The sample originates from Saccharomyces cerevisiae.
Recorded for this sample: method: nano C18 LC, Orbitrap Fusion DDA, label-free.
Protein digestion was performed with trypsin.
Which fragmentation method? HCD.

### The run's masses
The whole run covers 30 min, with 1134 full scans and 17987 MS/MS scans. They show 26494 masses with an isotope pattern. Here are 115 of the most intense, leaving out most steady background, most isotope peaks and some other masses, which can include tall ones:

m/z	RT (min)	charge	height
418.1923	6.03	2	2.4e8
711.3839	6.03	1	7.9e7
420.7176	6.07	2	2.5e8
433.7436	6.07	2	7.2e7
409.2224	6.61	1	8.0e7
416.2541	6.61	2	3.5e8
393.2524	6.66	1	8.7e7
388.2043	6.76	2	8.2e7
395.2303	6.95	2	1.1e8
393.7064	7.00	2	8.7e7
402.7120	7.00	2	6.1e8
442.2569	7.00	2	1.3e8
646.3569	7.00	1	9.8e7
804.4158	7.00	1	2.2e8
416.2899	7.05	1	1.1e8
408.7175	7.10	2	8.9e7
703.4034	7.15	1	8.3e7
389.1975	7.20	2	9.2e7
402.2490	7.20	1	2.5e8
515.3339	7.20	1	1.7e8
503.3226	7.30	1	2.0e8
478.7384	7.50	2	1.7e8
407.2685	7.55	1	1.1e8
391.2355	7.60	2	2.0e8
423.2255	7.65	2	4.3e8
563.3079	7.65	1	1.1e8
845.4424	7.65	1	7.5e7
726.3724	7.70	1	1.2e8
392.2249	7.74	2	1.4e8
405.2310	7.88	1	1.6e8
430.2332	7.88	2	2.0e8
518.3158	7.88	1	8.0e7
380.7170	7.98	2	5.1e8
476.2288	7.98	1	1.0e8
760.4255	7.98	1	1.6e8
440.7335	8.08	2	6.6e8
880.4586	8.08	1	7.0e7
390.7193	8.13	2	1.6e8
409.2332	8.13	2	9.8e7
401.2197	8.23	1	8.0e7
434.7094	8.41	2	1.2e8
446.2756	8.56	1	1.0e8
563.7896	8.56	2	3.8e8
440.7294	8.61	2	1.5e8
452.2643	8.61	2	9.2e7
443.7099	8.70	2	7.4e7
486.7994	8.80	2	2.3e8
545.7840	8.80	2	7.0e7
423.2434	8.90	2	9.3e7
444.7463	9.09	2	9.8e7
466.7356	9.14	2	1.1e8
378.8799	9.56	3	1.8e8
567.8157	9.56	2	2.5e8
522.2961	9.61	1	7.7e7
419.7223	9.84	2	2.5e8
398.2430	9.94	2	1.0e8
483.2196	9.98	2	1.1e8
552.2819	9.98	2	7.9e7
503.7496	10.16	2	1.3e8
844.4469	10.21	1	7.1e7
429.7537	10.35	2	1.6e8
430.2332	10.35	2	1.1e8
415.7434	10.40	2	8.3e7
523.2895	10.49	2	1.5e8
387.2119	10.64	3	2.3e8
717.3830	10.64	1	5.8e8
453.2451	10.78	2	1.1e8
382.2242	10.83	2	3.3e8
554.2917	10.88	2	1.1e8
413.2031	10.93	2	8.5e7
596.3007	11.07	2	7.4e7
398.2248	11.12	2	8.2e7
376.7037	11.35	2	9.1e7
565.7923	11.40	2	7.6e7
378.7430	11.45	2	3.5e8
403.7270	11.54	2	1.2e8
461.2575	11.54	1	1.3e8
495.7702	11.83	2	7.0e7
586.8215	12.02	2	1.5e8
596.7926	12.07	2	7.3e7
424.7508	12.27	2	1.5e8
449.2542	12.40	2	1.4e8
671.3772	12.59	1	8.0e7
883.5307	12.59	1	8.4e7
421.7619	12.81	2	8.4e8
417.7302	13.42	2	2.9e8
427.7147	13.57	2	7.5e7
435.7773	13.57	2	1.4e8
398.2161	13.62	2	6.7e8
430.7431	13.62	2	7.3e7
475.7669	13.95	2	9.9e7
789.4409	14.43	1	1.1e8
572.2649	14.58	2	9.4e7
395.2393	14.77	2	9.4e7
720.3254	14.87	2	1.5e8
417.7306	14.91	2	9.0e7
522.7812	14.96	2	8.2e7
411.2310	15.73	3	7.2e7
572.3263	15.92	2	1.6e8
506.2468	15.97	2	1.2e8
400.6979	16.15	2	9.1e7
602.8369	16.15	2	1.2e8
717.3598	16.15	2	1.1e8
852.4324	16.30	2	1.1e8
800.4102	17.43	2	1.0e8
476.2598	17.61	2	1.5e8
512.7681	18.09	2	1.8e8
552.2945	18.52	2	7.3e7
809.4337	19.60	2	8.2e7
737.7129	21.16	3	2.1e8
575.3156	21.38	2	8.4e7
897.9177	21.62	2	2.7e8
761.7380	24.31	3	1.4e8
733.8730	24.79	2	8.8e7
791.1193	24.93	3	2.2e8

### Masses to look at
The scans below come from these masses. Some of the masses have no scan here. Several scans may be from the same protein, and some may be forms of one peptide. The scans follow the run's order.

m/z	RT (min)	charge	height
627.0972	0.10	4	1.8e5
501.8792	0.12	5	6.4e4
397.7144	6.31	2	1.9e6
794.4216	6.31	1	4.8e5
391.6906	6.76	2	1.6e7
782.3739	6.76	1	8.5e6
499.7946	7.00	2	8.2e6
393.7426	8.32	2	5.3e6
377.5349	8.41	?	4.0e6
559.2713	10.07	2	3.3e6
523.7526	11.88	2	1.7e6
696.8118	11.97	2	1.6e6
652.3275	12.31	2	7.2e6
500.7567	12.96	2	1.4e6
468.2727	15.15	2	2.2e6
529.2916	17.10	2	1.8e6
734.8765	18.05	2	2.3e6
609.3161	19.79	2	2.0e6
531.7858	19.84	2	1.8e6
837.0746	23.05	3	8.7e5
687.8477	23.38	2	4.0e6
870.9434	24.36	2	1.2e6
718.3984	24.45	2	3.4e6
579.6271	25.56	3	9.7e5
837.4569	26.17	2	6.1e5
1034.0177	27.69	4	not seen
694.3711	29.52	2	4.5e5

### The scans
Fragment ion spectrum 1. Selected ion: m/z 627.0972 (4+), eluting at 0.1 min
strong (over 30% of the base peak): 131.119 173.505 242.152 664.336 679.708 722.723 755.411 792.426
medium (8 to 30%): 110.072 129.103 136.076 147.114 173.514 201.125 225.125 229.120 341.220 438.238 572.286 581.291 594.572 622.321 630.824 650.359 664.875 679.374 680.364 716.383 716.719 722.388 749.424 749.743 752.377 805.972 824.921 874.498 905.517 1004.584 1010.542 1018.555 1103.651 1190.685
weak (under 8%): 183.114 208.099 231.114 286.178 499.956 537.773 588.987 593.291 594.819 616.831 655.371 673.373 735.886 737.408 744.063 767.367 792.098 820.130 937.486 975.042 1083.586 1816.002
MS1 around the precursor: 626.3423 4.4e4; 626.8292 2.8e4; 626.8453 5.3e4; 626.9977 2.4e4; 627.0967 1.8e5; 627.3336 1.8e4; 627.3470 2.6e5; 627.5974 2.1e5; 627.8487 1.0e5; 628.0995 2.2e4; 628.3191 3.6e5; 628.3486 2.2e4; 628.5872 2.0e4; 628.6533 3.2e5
Shortlist:
#1 LQVESSNHIGIHSVVIKPEYQK | 0.99
Source protein: Polyamine N-acetyltransferase 1 (PAA1, Q12447)
Ions assigned:
242.152,b2
755.411,y20+++
792.426,y6
722.723,y19+++ 13C
664.336,y5
679.708,y18+++ 13C
225.125,b2-NH3
722.388,y19+++
749.424,y13++
1004.584,y8
679.374,y18+++
129.103,y1-H2O
1018.555,y18++
201.125,internal VE-CO
147.114,y1
805.972,y14++
229.120,internal VE
110.072,Imm-H
905.517,y7
1190.685,y10
136.076,Imm-Y
438.238,y3
1103.651,y9
874.498,y15++
650.359,y17+++
341.220,b3
655.371,y11-H2O++
286.178,internal SVV
499.956,y13+++
975.042,y17++

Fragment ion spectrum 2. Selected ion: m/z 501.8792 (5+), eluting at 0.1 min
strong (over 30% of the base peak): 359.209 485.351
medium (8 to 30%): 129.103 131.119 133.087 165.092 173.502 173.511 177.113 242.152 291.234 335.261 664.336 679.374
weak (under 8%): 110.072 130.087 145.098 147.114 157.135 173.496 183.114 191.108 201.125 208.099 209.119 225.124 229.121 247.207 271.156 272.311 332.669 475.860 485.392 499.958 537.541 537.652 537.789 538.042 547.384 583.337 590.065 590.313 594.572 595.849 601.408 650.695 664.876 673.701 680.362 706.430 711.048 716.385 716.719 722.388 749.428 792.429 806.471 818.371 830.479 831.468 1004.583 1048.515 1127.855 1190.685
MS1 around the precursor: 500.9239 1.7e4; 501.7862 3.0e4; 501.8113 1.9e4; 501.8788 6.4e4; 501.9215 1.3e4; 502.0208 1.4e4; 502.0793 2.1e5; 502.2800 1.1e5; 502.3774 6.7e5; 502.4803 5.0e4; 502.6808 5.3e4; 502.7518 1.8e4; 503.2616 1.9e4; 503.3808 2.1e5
Same neutral mass as scan 1, at another charge and at about the same time. The peaks in common include scan 1's y5, y6, y8, y10, y13++, y13+++, y18+++ and y19+++.
Shortlist:
#1 LQVESSNHIGIHSVVIKPEYQK | 0.99
Source protein: Polyamine N-acetyltransferase 1 (PAA1, Q12447)
Ions assigned:
129.103,y1-H2O
242.152,b2
664.336,y5
679.374,y18+++
722.388,y19+++
792.429,y6
110.072,Imm-H
749.428,y13++
147.114,y1
332.669,y5++
595.849,y10++
225.124,b2-NH3
1004.583,y8
583.337,y15+++
130.087,y1-NH3
499.958,y13+++
1190.685,y10
537.652,y14+++
1048.515,b10-NH3

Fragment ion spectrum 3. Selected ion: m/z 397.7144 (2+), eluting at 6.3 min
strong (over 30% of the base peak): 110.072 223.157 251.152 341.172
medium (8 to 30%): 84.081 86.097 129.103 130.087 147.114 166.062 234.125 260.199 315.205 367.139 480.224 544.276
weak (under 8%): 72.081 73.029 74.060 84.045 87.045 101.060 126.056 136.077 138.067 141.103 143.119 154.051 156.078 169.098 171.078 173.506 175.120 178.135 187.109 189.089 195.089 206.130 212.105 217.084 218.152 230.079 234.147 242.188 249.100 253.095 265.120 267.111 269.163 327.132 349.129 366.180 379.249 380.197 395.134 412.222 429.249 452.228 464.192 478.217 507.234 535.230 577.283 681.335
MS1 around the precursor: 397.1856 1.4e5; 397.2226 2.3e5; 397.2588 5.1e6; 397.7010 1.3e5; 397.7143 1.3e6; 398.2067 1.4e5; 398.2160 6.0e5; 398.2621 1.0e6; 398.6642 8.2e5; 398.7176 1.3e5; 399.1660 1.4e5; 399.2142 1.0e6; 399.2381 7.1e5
Shortlist:
#1 LHDNPAK | 0.99
Source protein: Multifunctional protein URA2 (URA2, P07259)
Ions assigned:
251.152,b2
223.157,a2
110.072,Imm-H
341.172,y6++
147.114,y1
480.224,b4
86.097,Imm-L/I
129.103,y1-H2O
84.081,Imm-K-NH3
130.087,y1-NH3
367.139,internal HDN
315.205,y3
544.276,y5
253.095,internal HD
681.335,y6
429.249,y4
218.152,y2
366.180,b3
327.132,internal DNP
577.283,b5
230.079,internal DN
452.228,a4
212.105,internal NP
169.098,internal PA
464.192,internal HDNP
412.222,y4-NH3
141.103,internal PA-CO

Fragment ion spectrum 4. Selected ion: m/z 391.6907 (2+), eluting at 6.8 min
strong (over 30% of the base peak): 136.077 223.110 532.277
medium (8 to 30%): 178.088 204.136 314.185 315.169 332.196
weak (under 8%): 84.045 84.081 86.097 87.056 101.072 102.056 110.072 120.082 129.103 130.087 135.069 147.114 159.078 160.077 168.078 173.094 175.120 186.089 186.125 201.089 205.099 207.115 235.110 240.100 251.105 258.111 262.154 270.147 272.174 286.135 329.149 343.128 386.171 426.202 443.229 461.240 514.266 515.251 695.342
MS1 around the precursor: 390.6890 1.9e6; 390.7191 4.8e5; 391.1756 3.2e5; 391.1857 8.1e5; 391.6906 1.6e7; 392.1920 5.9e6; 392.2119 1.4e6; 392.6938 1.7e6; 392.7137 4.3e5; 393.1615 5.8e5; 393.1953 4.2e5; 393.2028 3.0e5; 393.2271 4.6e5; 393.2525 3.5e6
Shortlist:
#1 SYAEQGK | 0.99
Source protein: 12 kDa heat shock protein (HSP12, P22943)
Ions assigned:
223.110,a2
532.277,y5
136.077,Imm-Y
315.169,y3-NH3
204.136,y2
332.196,y3
314.185,y3-H2O
101.072,Imm-Q
129.103,y1-H2O
251.105,b2
461.240,y4
443.229,y4-H2O
147.114,y1
84.081,Imm-K-NH3
201.089,internal AE
84.045,Imm-E-H2O
329.149,internal AEQ
130.087,y1-NH3
173.094,internal AE-CO
186.125,y2-H2O
207.115,internal YA-CO
186.089,internal QG
240.100,internal EQ-H2O
695.342,y6
515.251,y5-NH3
102.056,Imm-E
386.171,internal AEQG
258.111,internal EQ
235.110,internal YA
514.266,y5-H2O

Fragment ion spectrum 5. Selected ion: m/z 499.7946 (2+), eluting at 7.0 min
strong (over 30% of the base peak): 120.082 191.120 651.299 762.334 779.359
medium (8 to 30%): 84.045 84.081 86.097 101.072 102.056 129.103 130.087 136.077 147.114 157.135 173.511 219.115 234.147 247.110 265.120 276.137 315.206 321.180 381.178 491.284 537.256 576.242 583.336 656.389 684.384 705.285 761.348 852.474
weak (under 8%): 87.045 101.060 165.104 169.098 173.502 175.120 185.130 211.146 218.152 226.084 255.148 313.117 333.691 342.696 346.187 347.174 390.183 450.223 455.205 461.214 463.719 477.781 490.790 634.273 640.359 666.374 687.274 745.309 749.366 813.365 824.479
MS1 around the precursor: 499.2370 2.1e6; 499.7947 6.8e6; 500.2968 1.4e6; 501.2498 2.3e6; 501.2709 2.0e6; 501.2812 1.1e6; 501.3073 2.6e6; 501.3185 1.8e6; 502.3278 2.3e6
Shortlist:
#1 RQLANTPAK | 0.99
Source protein: Heat shock protein 26 (HSP26, P15992)
Ions assigned:
147.114,y1
129.103,y1-H2O
101.072,Imm-Q
684.384,b6
84.045,Imm-Q-NH3
315.206,y3
84.081,Imm-K-NH3
130.087,y1-NH3
656.389,a6
86.097,Imm-L/I
583.336,b5
852.474,b8
491.284,prec-NH3++
824.479,a8
218.152,y2
666.374,b6-H2O
490.790,prec-H2O++
342.696,b6++
333.691,b6-H2O++

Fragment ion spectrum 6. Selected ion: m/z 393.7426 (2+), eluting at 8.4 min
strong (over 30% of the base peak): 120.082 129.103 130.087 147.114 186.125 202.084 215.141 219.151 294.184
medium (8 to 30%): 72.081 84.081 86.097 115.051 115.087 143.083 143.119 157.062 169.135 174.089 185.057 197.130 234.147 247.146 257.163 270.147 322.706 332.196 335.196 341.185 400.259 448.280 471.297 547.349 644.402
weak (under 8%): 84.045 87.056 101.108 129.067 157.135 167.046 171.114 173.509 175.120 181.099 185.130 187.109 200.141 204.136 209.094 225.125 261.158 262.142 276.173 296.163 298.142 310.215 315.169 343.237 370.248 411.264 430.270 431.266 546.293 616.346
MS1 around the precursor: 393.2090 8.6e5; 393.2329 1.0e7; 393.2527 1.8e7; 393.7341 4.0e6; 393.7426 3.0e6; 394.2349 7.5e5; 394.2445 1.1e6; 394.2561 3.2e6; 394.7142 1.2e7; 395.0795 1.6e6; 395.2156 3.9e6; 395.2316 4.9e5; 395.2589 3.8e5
Shortlist:
#1 AAPVLTSK | 0.99
Source protein: Arginine biosynthesis bifunctional protein ArgJ, mitochondrial (ARG7, Q04728)
Ions assigned:
129.103,y1-H2O
147.114,y1
130.087,y1-NH3
84.081,Imm-K-NH3
72.081,Imm-V
322.706,y6++
86.097,Imm-L/I
115.087,a2
448.280,y4
547.349,y5
335.196,y3
234.147,y2
644.402,y6
143.083,b2
310.215,internal PVL
430.270,y4-H2O
101.108,Imm-K
411.264,internal PVLT
Likely also present: EIDVAGGK, charge 2, m/z 394.71; its peaks: y2 204.136, y3 261.158, y4 332.196, y5 431.266, y6 546.293

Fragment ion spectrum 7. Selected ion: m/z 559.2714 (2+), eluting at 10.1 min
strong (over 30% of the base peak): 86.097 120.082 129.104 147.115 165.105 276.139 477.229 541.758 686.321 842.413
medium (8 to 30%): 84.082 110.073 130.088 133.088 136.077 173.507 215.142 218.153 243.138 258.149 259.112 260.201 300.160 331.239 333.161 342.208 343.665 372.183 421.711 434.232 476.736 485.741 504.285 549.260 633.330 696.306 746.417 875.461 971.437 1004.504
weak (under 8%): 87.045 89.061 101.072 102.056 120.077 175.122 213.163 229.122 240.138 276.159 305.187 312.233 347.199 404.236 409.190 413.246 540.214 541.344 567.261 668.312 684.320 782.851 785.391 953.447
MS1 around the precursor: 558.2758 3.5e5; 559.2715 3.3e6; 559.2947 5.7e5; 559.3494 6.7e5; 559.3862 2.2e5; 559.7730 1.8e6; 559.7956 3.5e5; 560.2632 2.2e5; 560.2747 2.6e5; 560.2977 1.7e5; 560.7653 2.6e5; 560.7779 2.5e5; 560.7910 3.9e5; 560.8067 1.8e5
Shortlist:
#1 FQGVHDSAEK | 0.99
Source protein: 12 kDa heat shock protein (HSP12, P22943)
Ions assigned:
120.082,Imm-F
842.413,y8
686.321,y6
276.139,b2
147.115,y1
129.104,y1-H2O
477.229,y9-NH3++
84.082,Imm-K-NH3
333.161,b3
476.736,y9-H2O++
130.088,y1-NH3
434.232,y4
259.112,b2-NH3
549.260,y5
971.437,b9
421.711,y8++
110.073,Imm-H
258.149,y2-H2O
343.665,y6++
485.741,y9++
102.056,Imm-E
785.391,y7
668.312,y6-H2O
953.447,y9-NH3
101.072,Imm-Q
276.159,y2
347.199,y3
684.320,b6
409.190,internal GVHD

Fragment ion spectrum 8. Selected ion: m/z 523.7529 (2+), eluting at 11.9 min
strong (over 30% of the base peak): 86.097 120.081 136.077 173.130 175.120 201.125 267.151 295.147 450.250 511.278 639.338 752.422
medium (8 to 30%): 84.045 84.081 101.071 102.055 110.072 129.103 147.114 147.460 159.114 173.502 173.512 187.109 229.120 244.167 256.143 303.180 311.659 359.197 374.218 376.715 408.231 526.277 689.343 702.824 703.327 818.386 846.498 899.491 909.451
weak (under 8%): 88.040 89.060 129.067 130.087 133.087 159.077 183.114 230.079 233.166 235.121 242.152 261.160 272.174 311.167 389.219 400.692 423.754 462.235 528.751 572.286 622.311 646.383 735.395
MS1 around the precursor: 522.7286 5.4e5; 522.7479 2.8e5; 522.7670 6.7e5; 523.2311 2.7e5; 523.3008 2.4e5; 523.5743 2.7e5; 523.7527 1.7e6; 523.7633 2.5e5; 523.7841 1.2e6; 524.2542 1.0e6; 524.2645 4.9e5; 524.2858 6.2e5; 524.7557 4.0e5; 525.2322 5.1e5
Shortlist:
#1 DIEYHQNK | 0.90
Source protein: Heat shock protein 26 (HSP26, P15992)
Ions assigned:
86.097,Imm-L/I
201.125,a2
136.077,Imm-Y
129.103,y1-H2O
110.072,Imm-H
147.114,y1
229.120,b2
818.386,y6
84.081,Imm-K-NH3
689.343,y5
84.045,Imm-E-H2O
102.055,Imm-E
526.277,y4
101.071,Imm-Q
389.219,y3
130.087,y1-NH3
261.160,y2
88.040,a1
400.692,y6-H2O++

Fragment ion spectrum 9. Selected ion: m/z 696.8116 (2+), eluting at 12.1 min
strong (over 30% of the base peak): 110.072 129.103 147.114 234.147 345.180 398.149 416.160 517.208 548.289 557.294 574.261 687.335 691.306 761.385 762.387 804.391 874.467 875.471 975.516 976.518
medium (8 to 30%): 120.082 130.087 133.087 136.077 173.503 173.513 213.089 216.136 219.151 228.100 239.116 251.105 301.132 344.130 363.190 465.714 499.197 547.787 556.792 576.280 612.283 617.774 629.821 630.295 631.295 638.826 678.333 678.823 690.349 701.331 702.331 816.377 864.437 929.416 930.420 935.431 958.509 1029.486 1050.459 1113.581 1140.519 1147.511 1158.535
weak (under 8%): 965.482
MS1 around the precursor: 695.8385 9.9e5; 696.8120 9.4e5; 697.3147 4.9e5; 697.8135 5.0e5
Shortlist:
#1 GTSPDMIDSAENR | 0.90
Source protein: Multifunctional protein URA2 (URA2, P07259)
Ions assigned:
691.306,y6
574.261,y10++
804.391,y7
1147.511,y10
935.431,y8
1050.459,y9
228.100,b3-H2O
576.280,y5
617.774,y11++

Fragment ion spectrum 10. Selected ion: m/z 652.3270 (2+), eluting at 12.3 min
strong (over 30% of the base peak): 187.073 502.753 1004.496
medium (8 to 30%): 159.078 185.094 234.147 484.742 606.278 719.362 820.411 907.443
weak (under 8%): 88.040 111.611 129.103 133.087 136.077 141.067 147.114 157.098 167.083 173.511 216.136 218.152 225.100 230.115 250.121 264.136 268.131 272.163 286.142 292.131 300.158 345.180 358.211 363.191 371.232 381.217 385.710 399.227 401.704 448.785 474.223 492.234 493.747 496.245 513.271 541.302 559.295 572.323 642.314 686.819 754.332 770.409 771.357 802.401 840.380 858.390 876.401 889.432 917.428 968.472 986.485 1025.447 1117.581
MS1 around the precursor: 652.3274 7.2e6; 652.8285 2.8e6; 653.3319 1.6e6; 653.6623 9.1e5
Shortlist:
#1 GEIPSTLNEESK | 0.99
Source protein: Heat shock protein 26 (HSP26, P15992)
Ions assigned:
1004.496,y9
502.753,y9++
187.073,b2
907.443,y8
820.411,y7
606.278,y5
159.078,a2
234.147,y2
719.362,y6
185.094,internal PS
300.158,b3
559.295,y10++
493.747,y9-H2O++
129.103,y1-H2O
157.098,internal PS-CO
986.485,y9-H2O
401.704,y7-H2O++
268.131,internal PST-H2O
492.234,y4
272.163,a3
147.114,y1
642.314,internal PSTLNE
286.142,internal PST
363.191,y3
889.432,y8-H2O
1117.581,y10
399.227,internal IPST
802.401,y7-H2O
513.271,internal PSTLN
167.083,internal PS-H2O
345.180,y3-H2O
216.136,y2-H2O
474.223,y4-H2O

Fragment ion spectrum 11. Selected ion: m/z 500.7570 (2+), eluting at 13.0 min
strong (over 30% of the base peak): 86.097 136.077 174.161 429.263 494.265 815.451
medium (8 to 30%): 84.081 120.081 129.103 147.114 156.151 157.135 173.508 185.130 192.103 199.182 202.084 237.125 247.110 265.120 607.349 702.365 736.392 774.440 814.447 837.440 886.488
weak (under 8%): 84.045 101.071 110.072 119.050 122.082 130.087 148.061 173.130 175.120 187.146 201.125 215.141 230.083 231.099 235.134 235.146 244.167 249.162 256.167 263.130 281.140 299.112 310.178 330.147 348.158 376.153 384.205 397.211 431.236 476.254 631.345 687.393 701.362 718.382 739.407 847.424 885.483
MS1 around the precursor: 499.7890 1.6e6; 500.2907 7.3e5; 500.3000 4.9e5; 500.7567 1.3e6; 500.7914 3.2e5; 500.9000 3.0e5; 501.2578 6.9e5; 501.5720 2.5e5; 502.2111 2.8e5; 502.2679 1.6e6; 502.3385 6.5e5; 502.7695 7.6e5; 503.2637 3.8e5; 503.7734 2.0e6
Shortlist:
#1 YTELPSYK | 0.99
Source protein: PMA1 stabilization in the Golgi protein 1 (PSG1, P36081)
Ions assigned:
86.097,Imm-L/I
136.077,Imm-Y
494.265,y4
129.103,y1-H2O
237.125,a2
736.392,y6
837.440,y7
607.349,y5
247.110,b2-H2O
265.120,b2
84.081,Imm-K-NH3
147.114,y1
310.178,y2
376.153,b3-H2O
476.254,y4-H2O
718.382,y6-H2O
130.087,y1-NH3
397.211,y3
84.045,Imm-E-H2O
330.147,internal PSY-H2O
231.099,internal TE
348.158,internal PSY

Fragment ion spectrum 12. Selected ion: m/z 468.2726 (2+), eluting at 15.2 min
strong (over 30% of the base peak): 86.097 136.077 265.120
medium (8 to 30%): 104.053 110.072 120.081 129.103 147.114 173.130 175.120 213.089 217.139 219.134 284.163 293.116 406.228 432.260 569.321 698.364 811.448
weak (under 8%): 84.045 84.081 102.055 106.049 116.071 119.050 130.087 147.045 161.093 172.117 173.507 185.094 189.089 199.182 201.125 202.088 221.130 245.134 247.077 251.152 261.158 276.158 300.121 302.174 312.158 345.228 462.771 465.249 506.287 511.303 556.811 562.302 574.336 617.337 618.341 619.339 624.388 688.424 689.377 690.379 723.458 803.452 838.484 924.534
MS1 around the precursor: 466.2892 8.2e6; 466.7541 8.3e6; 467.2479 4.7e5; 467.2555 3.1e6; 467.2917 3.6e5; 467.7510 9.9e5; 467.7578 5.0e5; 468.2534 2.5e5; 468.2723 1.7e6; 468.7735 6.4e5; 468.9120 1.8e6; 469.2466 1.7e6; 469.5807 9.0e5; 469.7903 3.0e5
Shortlist:
#1 PDVLHLNK | 0.95
Source protein: Protease B inhibitor 2 (PBI2, P0CT04)
Ions assigned:
86.097,Imm-L/I
213.089,b2
110.072,Imm-H
129.103,y1-H2O
284.163,a3
147.114,y1
84.081,Imm-K-NH3
838.484,y7
185.094,a2
312.158,b3
261.158,y2
130.087,y1-NH3
511.303,y4
624.388,y5
723.458,y6
562.302,b5
465.249,internal DVLH

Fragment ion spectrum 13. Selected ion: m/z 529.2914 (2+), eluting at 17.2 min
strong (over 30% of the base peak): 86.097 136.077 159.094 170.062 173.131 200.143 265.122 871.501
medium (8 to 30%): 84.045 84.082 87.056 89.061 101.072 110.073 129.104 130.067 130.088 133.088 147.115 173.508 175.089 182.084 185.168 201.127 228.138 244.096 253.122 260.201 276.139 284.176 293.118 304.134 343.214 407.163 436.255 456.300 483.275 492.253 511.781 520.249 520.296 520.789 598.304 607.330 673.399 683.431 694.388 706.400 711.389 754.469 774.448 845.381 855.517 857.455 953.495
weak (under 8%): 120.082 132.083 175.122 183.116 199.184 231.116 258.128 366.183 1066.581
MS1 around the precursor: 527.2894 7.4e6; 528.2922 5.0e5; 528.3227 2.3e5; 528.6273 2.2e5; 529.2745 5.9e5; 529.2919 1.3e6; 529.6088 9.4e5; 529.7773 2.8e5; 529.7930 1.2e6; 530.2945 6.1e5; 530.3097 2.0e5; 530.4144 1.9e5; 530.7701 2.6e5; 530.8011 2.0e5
Shortlist:
#1 WPTNEGLIK | 0.99
Source protein: Ferrochelatase, mitochondrial (HEM15, P16622)
Ions assigned:
86.097,Imm-L/I
159.094,Imm-W
871.501,y8
147.115,y1
436.255,y8++
129.104,y1-H2O
774.448,y7
130.088,y1-NH3
84.045,Imm-E-H2O
84.082,Imm-K-NH3
673.399,y6
260.201,y2
87.056,Imm-N

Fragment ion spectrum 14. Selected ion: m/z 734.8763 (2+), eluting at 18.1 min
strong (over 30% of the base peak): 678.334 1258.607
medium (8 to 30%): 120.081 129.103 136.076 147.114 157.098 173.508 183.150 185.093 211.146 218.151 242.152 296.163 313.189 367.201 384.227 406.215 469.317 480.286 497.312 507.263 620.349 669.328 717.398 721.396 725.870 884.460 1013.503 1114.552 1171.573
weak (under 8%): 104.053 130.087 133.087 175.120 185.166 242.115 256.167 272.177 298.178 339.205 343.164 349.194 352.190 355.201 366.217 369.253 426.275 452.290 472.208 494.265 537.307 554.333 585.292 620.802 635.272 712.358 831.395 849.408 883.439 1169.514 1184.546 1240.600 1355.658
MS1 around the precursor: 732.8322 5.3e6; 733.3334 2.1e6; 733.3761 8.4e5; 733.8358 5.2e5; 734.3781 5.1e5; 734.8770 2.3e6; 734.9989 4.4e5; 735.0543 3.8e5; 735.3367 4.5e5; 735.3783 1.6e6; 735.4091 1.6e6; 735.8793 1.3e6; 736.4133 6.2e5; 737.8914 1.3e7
Shortlist:
#1 LPSGTEYTLTGMAK | 0.99
Source protein: Arginine biosynthesis bifunctional protein ArgJ, mitochondrial (ARG7, Q04728)
Ions assigned:
678.334,y13++
1258.607,y12
1171.573,y11
669.328,y13-H2O++
884.460,y8
183.150,a2
721.396,y7
1013.503,y9
211.146,b2
507.263,y5
406.215,y4
147.114,y1
185.093,internal PS
218.151,y2
136.076,Imm-Y
129.103,y1-H2O
1114.552,y10
157.098,internal PS-CO
725.870,prec-H2O++
620.349,y6
343.164,internal PSGT
472.208,internal PSGTE
1355.658,y13
635.272,internal PSGTEY
298.178,b3
1240.600,y12-H2O
620.802,y12-H2O++
130.087,y1-NH3
849.408,b8
831.395,b8-H2O
355.201,b4
349.194,y3
242.115,internal PSG
585.292,b6
104.053,Imm-M

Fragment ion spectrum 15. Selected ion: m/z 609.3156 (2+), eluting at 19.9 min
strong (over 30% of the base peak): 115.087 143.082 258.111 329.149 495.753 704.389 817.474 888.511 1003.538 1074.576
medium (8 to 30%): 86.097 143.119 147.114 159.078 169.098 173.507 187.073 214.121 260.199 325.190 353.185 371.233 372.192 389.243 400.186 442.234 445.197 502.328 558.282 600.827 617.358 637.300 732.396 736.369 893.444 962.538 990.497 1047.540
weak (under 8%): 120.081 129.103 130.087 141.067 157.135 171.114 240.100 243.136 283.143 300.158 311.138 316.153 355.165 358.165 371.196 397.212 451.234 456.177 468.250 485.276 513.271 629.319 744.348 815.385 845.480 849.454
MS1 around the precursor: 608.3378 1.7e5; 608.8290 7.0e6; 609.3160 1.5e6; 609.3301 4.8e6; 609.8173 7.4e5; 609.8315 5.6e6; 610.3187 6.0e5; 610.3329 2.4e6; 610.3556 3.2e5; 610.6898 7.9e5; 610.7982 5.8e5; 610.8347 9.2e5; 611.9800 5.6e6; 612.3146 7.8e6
Shortlist:
#1 GGLPGADDLFQK | 0.85
Source protein: Clathrin heavy chain (CHC1, P22137)
Ions assigned:
495.753,y9++
86.097,Imm-L/I
147.114,y1
990.497,y9
893.444,y8
325.190,b4
129.103,y1-H2O
130.087,y1-NH3
120.081,Imm-F

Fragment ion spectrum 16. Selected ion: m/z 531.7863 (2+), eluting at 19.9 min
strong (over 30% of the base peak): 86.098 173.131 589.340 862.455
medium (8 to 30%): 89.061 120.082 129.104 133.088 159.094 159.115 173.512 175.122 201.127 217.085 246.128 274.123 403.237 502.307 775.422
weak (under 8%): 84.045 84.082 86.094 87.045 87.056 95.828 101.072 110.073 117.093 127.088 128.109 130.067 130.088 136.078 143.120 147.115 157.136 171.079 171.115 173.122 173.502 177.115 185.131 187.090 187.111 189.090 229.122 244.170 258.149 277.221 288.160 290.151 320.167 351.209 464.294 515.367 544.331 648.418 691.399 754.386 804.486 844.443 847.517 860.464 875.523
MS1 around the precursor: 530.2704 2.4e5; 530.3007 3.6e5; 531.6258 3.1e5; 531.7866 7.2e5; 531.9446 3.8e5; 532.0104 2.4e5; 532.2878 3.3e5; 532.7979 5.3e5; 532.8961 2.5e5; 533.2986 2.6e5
Shortlist:
#1 SISWSVIDR | 0.99
Source protein: Ferrochelatase, mitochondrial (HEM15, P16622)
Ions assigned:
173.131,a2
862.455,y7
86.098,Imm-L/I
589.340,y5
201.127,b2
175.122,y1
775.422,y6
159.115,internal SV-CO
159.094,Imm-W
246.128,internal SW-CO
274.123,internal SW
502.307,y4
403.237,y3
288.160,b3
187.111,internal SV
229.122,internal ID
844.443,y7-H2O
290.151,y2

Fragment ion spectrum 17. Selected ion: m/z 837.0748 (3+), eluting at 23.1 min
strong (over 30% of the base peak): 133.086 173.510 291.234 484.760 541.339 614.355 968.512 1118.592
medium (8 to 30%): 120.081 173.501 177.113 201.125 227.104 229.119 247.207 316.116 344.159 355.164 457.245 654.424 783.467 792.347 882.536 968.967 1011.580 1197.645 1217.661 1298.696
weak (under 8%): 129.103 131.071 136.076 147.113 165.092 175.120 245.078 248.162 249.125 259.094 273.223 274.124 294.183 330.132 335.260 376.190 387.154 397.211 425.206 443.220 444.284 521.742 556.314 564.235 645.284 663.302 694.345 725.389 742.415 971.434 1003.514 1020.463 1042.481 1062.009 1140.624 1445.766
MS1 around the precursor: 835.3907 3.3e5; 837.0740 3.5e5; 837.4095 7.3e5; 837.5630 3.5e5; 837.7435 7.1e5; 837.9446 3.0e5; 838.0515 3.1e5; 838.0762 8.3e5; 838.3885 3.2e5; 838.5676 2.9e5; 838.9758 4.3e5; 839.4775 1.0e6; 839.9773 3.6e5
Shortlist:
#1 EEAIADNLDAAEDAIPEQPLEQK | 0.90
Source protein: Multifunctional protein URA2 (URA2, P07259)
Ions assigned:
968.512,y8
614.355,y5
484.760,y8++
316.116,internal AED
355.164,internal PEQ
330.132,b3
1042.481,b10
694.345,internal PEQPLE
725.389,y6-NH3
259.094,b2
129.103,y1-H2O
397.211,internal DAIP
425.206,b4-H2O
742.415,y6
147.113,y1
443.220,b4
387.154,internal DAAE
971.434,b9

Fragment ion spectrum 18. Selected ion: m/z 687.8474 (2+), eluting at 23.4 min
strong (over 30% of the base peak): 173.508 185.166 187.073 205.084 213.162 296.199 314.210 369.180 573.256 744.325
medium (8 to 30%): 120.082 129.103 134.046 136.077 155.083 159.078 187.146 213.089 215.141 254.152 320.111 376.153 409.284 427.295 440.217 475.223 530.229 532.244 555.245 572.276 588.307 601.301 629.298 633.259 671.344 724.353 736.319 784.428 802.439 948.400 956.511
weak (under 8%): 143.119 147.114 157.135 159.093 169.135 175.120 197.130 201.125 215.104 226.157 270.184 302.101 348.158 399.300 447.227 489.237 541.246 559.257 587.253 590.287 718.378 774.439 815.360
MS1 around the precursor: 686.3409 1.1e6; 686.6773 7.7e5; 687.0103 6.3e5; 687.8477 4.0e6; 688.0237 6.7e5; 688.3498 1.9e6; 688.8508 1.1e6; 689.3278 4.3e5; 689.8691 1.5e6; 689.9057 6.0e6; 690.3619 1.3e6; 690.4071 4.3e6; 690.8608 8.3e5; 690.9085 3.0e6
Shortlist:
#1 VITLPDYPGVDAD | 0.99
Source protein: Heat shock protein 26 (HSP26, P15992)
Ions assigned:
573.256,y6
369.180,internal PGVD
185.166,a2
314.210,b3
296.199,b3-H2O
213.162,b2
187.073,y2-H2O
205.084,y2
376.153,internal PDY
409.284,b4-H2O
134.046,y1
784.428,b7-H2O
440.217,internal PGVDA
136.077,Imm-Y
555.245,y6-H2O
213.089,internal PD
254.152,internal PGV
629.298,internal PDYPGV
948.400,y9
802.439,b7
530.229,internal PDYPG
155.083,internal PG
187.146,internal IT-CO
215.141,internal IT
320.111,y3
427.295,b4
736.319,y7
956.511,b9
197.130,internal IT-H2O
302.101,y3-H2O
489.237,internal LPDY
215.104,internal VD
399.300,a4

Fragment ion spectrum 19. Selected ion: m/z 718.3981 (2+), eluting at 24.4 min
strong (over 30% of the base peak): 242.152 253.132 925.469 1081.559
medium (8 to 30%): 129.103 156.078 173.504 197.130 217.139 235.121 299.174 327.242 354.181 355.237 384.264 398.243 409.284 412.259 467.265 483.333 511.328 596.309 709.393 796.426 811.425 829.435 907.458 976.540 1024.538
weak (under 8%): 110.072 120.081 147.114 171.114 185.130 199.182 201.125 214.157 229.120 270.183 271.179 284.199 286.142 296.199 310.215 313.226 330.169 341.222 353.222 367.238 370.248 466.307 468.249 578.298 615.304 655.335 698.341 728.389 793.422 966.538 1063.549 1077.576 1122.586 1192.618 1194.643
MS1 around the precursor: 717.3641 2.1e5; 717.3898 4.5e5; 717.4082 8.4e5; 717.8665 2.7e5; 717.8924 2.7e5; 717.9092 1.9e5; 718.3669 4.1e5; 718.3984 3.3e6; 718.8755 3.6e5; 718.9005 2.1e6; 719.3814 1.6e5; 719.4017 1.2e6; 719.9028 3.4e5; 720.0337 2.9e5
Shortlist:
#1 AGLLGVESIELTPH | 0.99
Source protein: Multifunctional protein URA2 (URA2, P07259)
Ions assigned:
253.132,y2
242.152,b3
1081.559,y10
925.469,y8
156.078,y1
354.181,y3
235.121,y2-H2O
796.426,y7
384.264,a5
596.309,y5
412.259,b5
327.242,a4
483.333,a6
709.393,y6
1024.538,y9
467.265,y4
907.458,y8-H2O
355.237,b4
511.328,b6
1194.643,y11
201.125,internal SI
214.157,a3
341.222,internal GLLG
229.120,internal VE
171.114,internal GL
270.183,internal LGV
578.298,y5-H2O
1063.549,y10-H2O
110.072,Imm-H
284.199,internal GLL
330.169,internal ESI
286.142,internal GVE

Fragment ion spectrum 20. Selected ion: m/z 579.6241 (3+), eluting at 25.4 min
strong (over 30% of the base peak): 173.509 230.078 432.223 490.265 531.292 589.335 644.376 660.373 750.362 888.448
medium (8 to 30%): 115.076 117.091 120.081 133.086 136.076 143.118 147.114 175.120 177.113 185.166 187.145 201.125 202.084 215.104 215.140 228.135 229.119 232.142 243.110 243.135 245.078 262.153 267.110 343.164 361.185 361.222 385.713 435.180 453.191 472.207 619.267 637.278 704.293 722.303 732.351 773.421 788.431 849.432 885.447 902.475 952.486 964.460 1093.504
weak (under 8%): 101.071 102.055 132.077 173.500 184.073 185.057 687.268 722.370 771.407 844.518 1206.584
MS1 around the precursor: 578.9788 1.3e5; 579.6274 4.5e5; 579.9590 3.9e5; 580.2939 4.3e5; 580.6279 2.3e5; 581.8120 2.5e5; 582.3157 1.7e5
Shortlist:
#1 NDLESYLNQAVEVSR | 0.99
Source protein: Multifunctional protein URA2 (URA2, P07259)
Ions assigned:
589.335,y5
490.265,y4
660.373,y6
230.078,b2
343.164,b3
361.222,y3
902.475,y8
704.293,b6-H2O
136.076,Imm-Y
788.431,y7
175.120,y1
202.084,a2
262.153,y2
722.303,b6
472.207,b4
885.447,y8-NH3
385.713,y7-H2O++
101.071,Imm-Q
771.407,y7-NH3
102.055,Imm-E

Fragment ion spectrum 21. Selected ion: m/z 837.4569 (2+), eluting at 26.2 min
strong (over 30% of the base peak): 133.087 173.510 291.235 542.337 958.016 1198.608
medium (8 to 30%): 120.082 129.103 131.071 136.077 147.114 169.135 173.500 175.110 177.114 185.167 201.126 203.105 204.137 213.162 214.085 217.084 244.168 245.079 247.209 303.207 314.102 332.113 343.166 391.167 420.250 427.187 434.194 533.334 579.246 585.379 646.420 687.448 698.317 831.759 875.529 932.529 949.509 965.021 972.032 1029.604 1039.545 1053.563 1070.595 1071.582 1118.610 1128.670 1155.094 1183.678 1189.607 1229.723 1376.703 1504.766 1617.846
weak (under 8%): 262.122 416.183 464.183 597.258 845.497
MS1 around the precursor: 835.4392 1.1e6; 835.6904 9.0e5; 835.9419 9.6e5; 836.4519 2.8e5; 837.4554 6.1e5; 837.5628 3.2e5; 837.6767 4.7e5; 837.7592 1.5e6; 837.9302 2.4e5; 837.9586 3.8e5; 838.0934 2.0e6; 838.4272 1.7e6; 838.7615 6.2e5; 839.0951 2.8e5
Shortlist:
#1 DESLTVDNLSIAIVGK | 0.90
Source protein: Proteasome subunit alpha type-6 (PRE5, P40302)
Ions assigned:
129.103,y1-H2O
314.102,b3-H2O
1229.723,y12
1029.604,y10
332.113,b3
245.079,b2
1128.670,y11
687.448,y7
147.114,y1
204.137,y2
303.207,y3
427.187,b4-H2O
217.084,a2

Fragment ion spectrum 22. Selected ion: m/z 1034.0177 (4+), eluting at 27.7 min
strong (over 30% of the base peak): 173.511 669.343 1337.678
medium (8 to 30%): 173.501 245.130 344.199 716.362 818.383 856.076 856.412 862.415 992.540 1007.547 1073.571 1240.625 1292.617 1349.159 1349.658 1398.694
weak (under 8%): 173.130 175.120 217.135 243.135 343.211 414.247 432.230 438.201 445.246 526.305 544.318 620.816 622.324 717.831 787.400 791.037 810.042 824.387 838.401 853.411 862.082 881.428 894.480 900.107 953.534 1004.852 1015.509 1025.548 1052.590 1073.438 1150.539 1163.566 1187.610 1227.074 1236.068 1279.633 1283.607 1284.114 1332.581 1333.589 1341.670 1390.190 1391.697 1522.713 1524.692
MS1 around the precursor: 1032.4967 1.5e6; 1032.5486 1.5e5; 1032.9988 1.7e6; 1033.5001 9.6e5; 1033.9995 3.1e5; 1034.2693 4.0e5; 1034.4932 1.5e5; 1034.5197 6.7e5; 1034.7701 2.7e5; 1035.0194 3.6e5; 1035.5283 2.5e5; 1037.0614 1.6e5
Shortlist:
#1 N[+0.9840]GELVMHVVSEHVENAGVHSGDATLIVPPQDLAPETVDR | 0.80
Source protein: Multifunctional protein URA2 (URA2, P07259), if the peptide is right
Ions assigned:
669.343,y12++
1337.678,y12
1349.658,b26++ 13C
1398.694,b27++
344.199,internal LVM
862.415,b25+++ 13C
1349.159,b26++
1240.625,y11
716.362,y6
1292.617,b25++
620.816,y11++
824.387,b24+++
1284.114,b25-NH3++
787.400,y7
862.082,b25+++
1236.068,b24++
881.428,b8
175.120,y1
622.324,internal PPQDLA
1390.190,b27-NH3++
1283.607,b25-H2O++
1015.509,y9
438.201,internal PPQD
838.401,b15++
243.135,internal EL
1227.074,b24-H2O++

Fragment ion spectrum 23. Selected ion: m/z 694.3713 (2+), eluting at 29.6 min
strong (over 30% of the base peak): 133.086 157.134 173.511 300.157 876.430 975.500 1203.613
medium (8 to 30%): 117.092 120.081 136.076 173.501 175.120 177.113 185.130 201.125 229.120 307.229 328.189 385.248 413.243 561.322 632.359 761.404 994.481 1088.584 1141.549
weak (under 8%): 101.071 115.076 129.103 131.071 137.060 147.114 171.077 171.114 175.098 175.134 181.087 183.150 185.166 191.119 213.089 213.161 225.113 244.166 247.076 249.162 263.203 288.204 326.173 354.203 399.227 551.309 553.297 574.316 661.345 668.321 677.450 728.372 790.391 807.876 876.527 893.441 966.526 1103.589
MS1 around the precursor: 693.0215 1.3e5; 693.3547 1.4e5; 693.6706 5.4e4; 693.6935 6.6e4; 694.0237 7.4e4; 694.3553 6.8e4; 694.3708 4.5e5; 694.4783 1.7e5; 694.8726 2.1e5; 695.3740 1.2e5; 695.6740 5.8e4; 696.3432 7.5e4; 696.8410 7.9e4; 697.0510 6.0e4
Shortlist: unidentified

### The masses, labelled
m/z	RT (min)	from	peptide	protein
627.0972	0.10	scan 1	LQVESSNHIGIHSVVIKPEYQK	PAA1
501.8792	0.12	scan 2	LQVESSNHIGIHSVVIKPEYQK	PAA1
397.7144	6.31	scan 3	LHDNPAK	URA2
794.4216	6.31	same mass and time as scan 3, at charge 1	LHDNPAK	URA2
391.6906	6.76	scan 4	SYAEQGK	HSP12
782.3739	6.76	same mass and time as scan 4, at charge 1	SYAEQGK	HSP12
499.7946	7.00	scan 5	RQLANTPAK	HSP26
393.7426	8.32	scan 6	AAPVLTSK	ARG7
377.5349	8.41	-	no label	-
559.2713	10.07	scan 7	FQGVHDSAEK	HSP12
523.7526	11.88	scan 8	DIEYHQNK	HSP26
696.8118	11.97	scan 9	GTSPDMIDSAENR	URA2
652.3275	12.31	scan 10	GEIPSTLNEESK	HSP26
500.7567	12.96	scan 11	YTELPSYK	PSG1
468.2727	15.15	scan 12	PDVLHLNK	PBI2
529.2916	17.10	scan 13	WPTNEGLIK	HEM15
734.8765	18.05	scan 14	LPSGTEYTLTGMAK	ARG7
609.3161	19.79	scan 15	GGLPGADDLFQK	CHC1
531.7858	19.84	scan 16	SISWSVIDR	HEM15
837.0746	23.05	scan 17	EEAIADNLDAAEDAIPEQPLEQK	URA2
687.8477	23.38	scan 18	VITLPDYPGVDAD	HSP26
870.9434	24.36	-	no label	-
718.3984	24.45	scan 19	AGLLGVESIELTPH	URA2
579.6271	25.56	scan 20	NDLESYLNQAVEVSR	URA2
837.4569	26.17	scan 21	DESLTVDNLSIAIVGK	PRE5
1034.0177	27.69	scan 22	N[+0.9840]GELVMHVVSEHVENAGVHSGDATLIVPPQDLAPETVDR (uncertain)	URA2, if the peptide is right
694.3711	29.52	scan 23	no label	-

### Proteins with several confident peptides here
- Scans 3, 9, 17, 19 and 20: 5 peptides of Multifunctional protein URA2 (URA2, P07259). These scans cover residues 1083-1095, 1152-1166, 1765-1771, 1860-1882 and 2109-2122 of its 2214 residues. Scan 22 may belong here too.
- Scans 4 and 7: 2 peptides of 12 kDa heat shock protein (HSP12, P22943). These scans cover residues 24-30 and 53-62 of its 109 residues.
- Scans 5, 8, 10 and 18: 4 peptides of Heat shock protein 26 (HSP26, P15992). These scans cover residues 37-45, 120-127, 134-145 and 161-173 of its 214 residues.
- Scans 6 and 14: 2 peptides of Arginine biosynthesis bifunctional protein ArgJ, mitochondrial (ARG7, Q04728). These scans cover residues 74-81 and 191-204 of its 441 residues.
- Scans 13 and 16: 2 peptides of Ferrochelatase, mitochondrial (HEM15, P16622). These scans cover residues 190-207 of its 393 residues.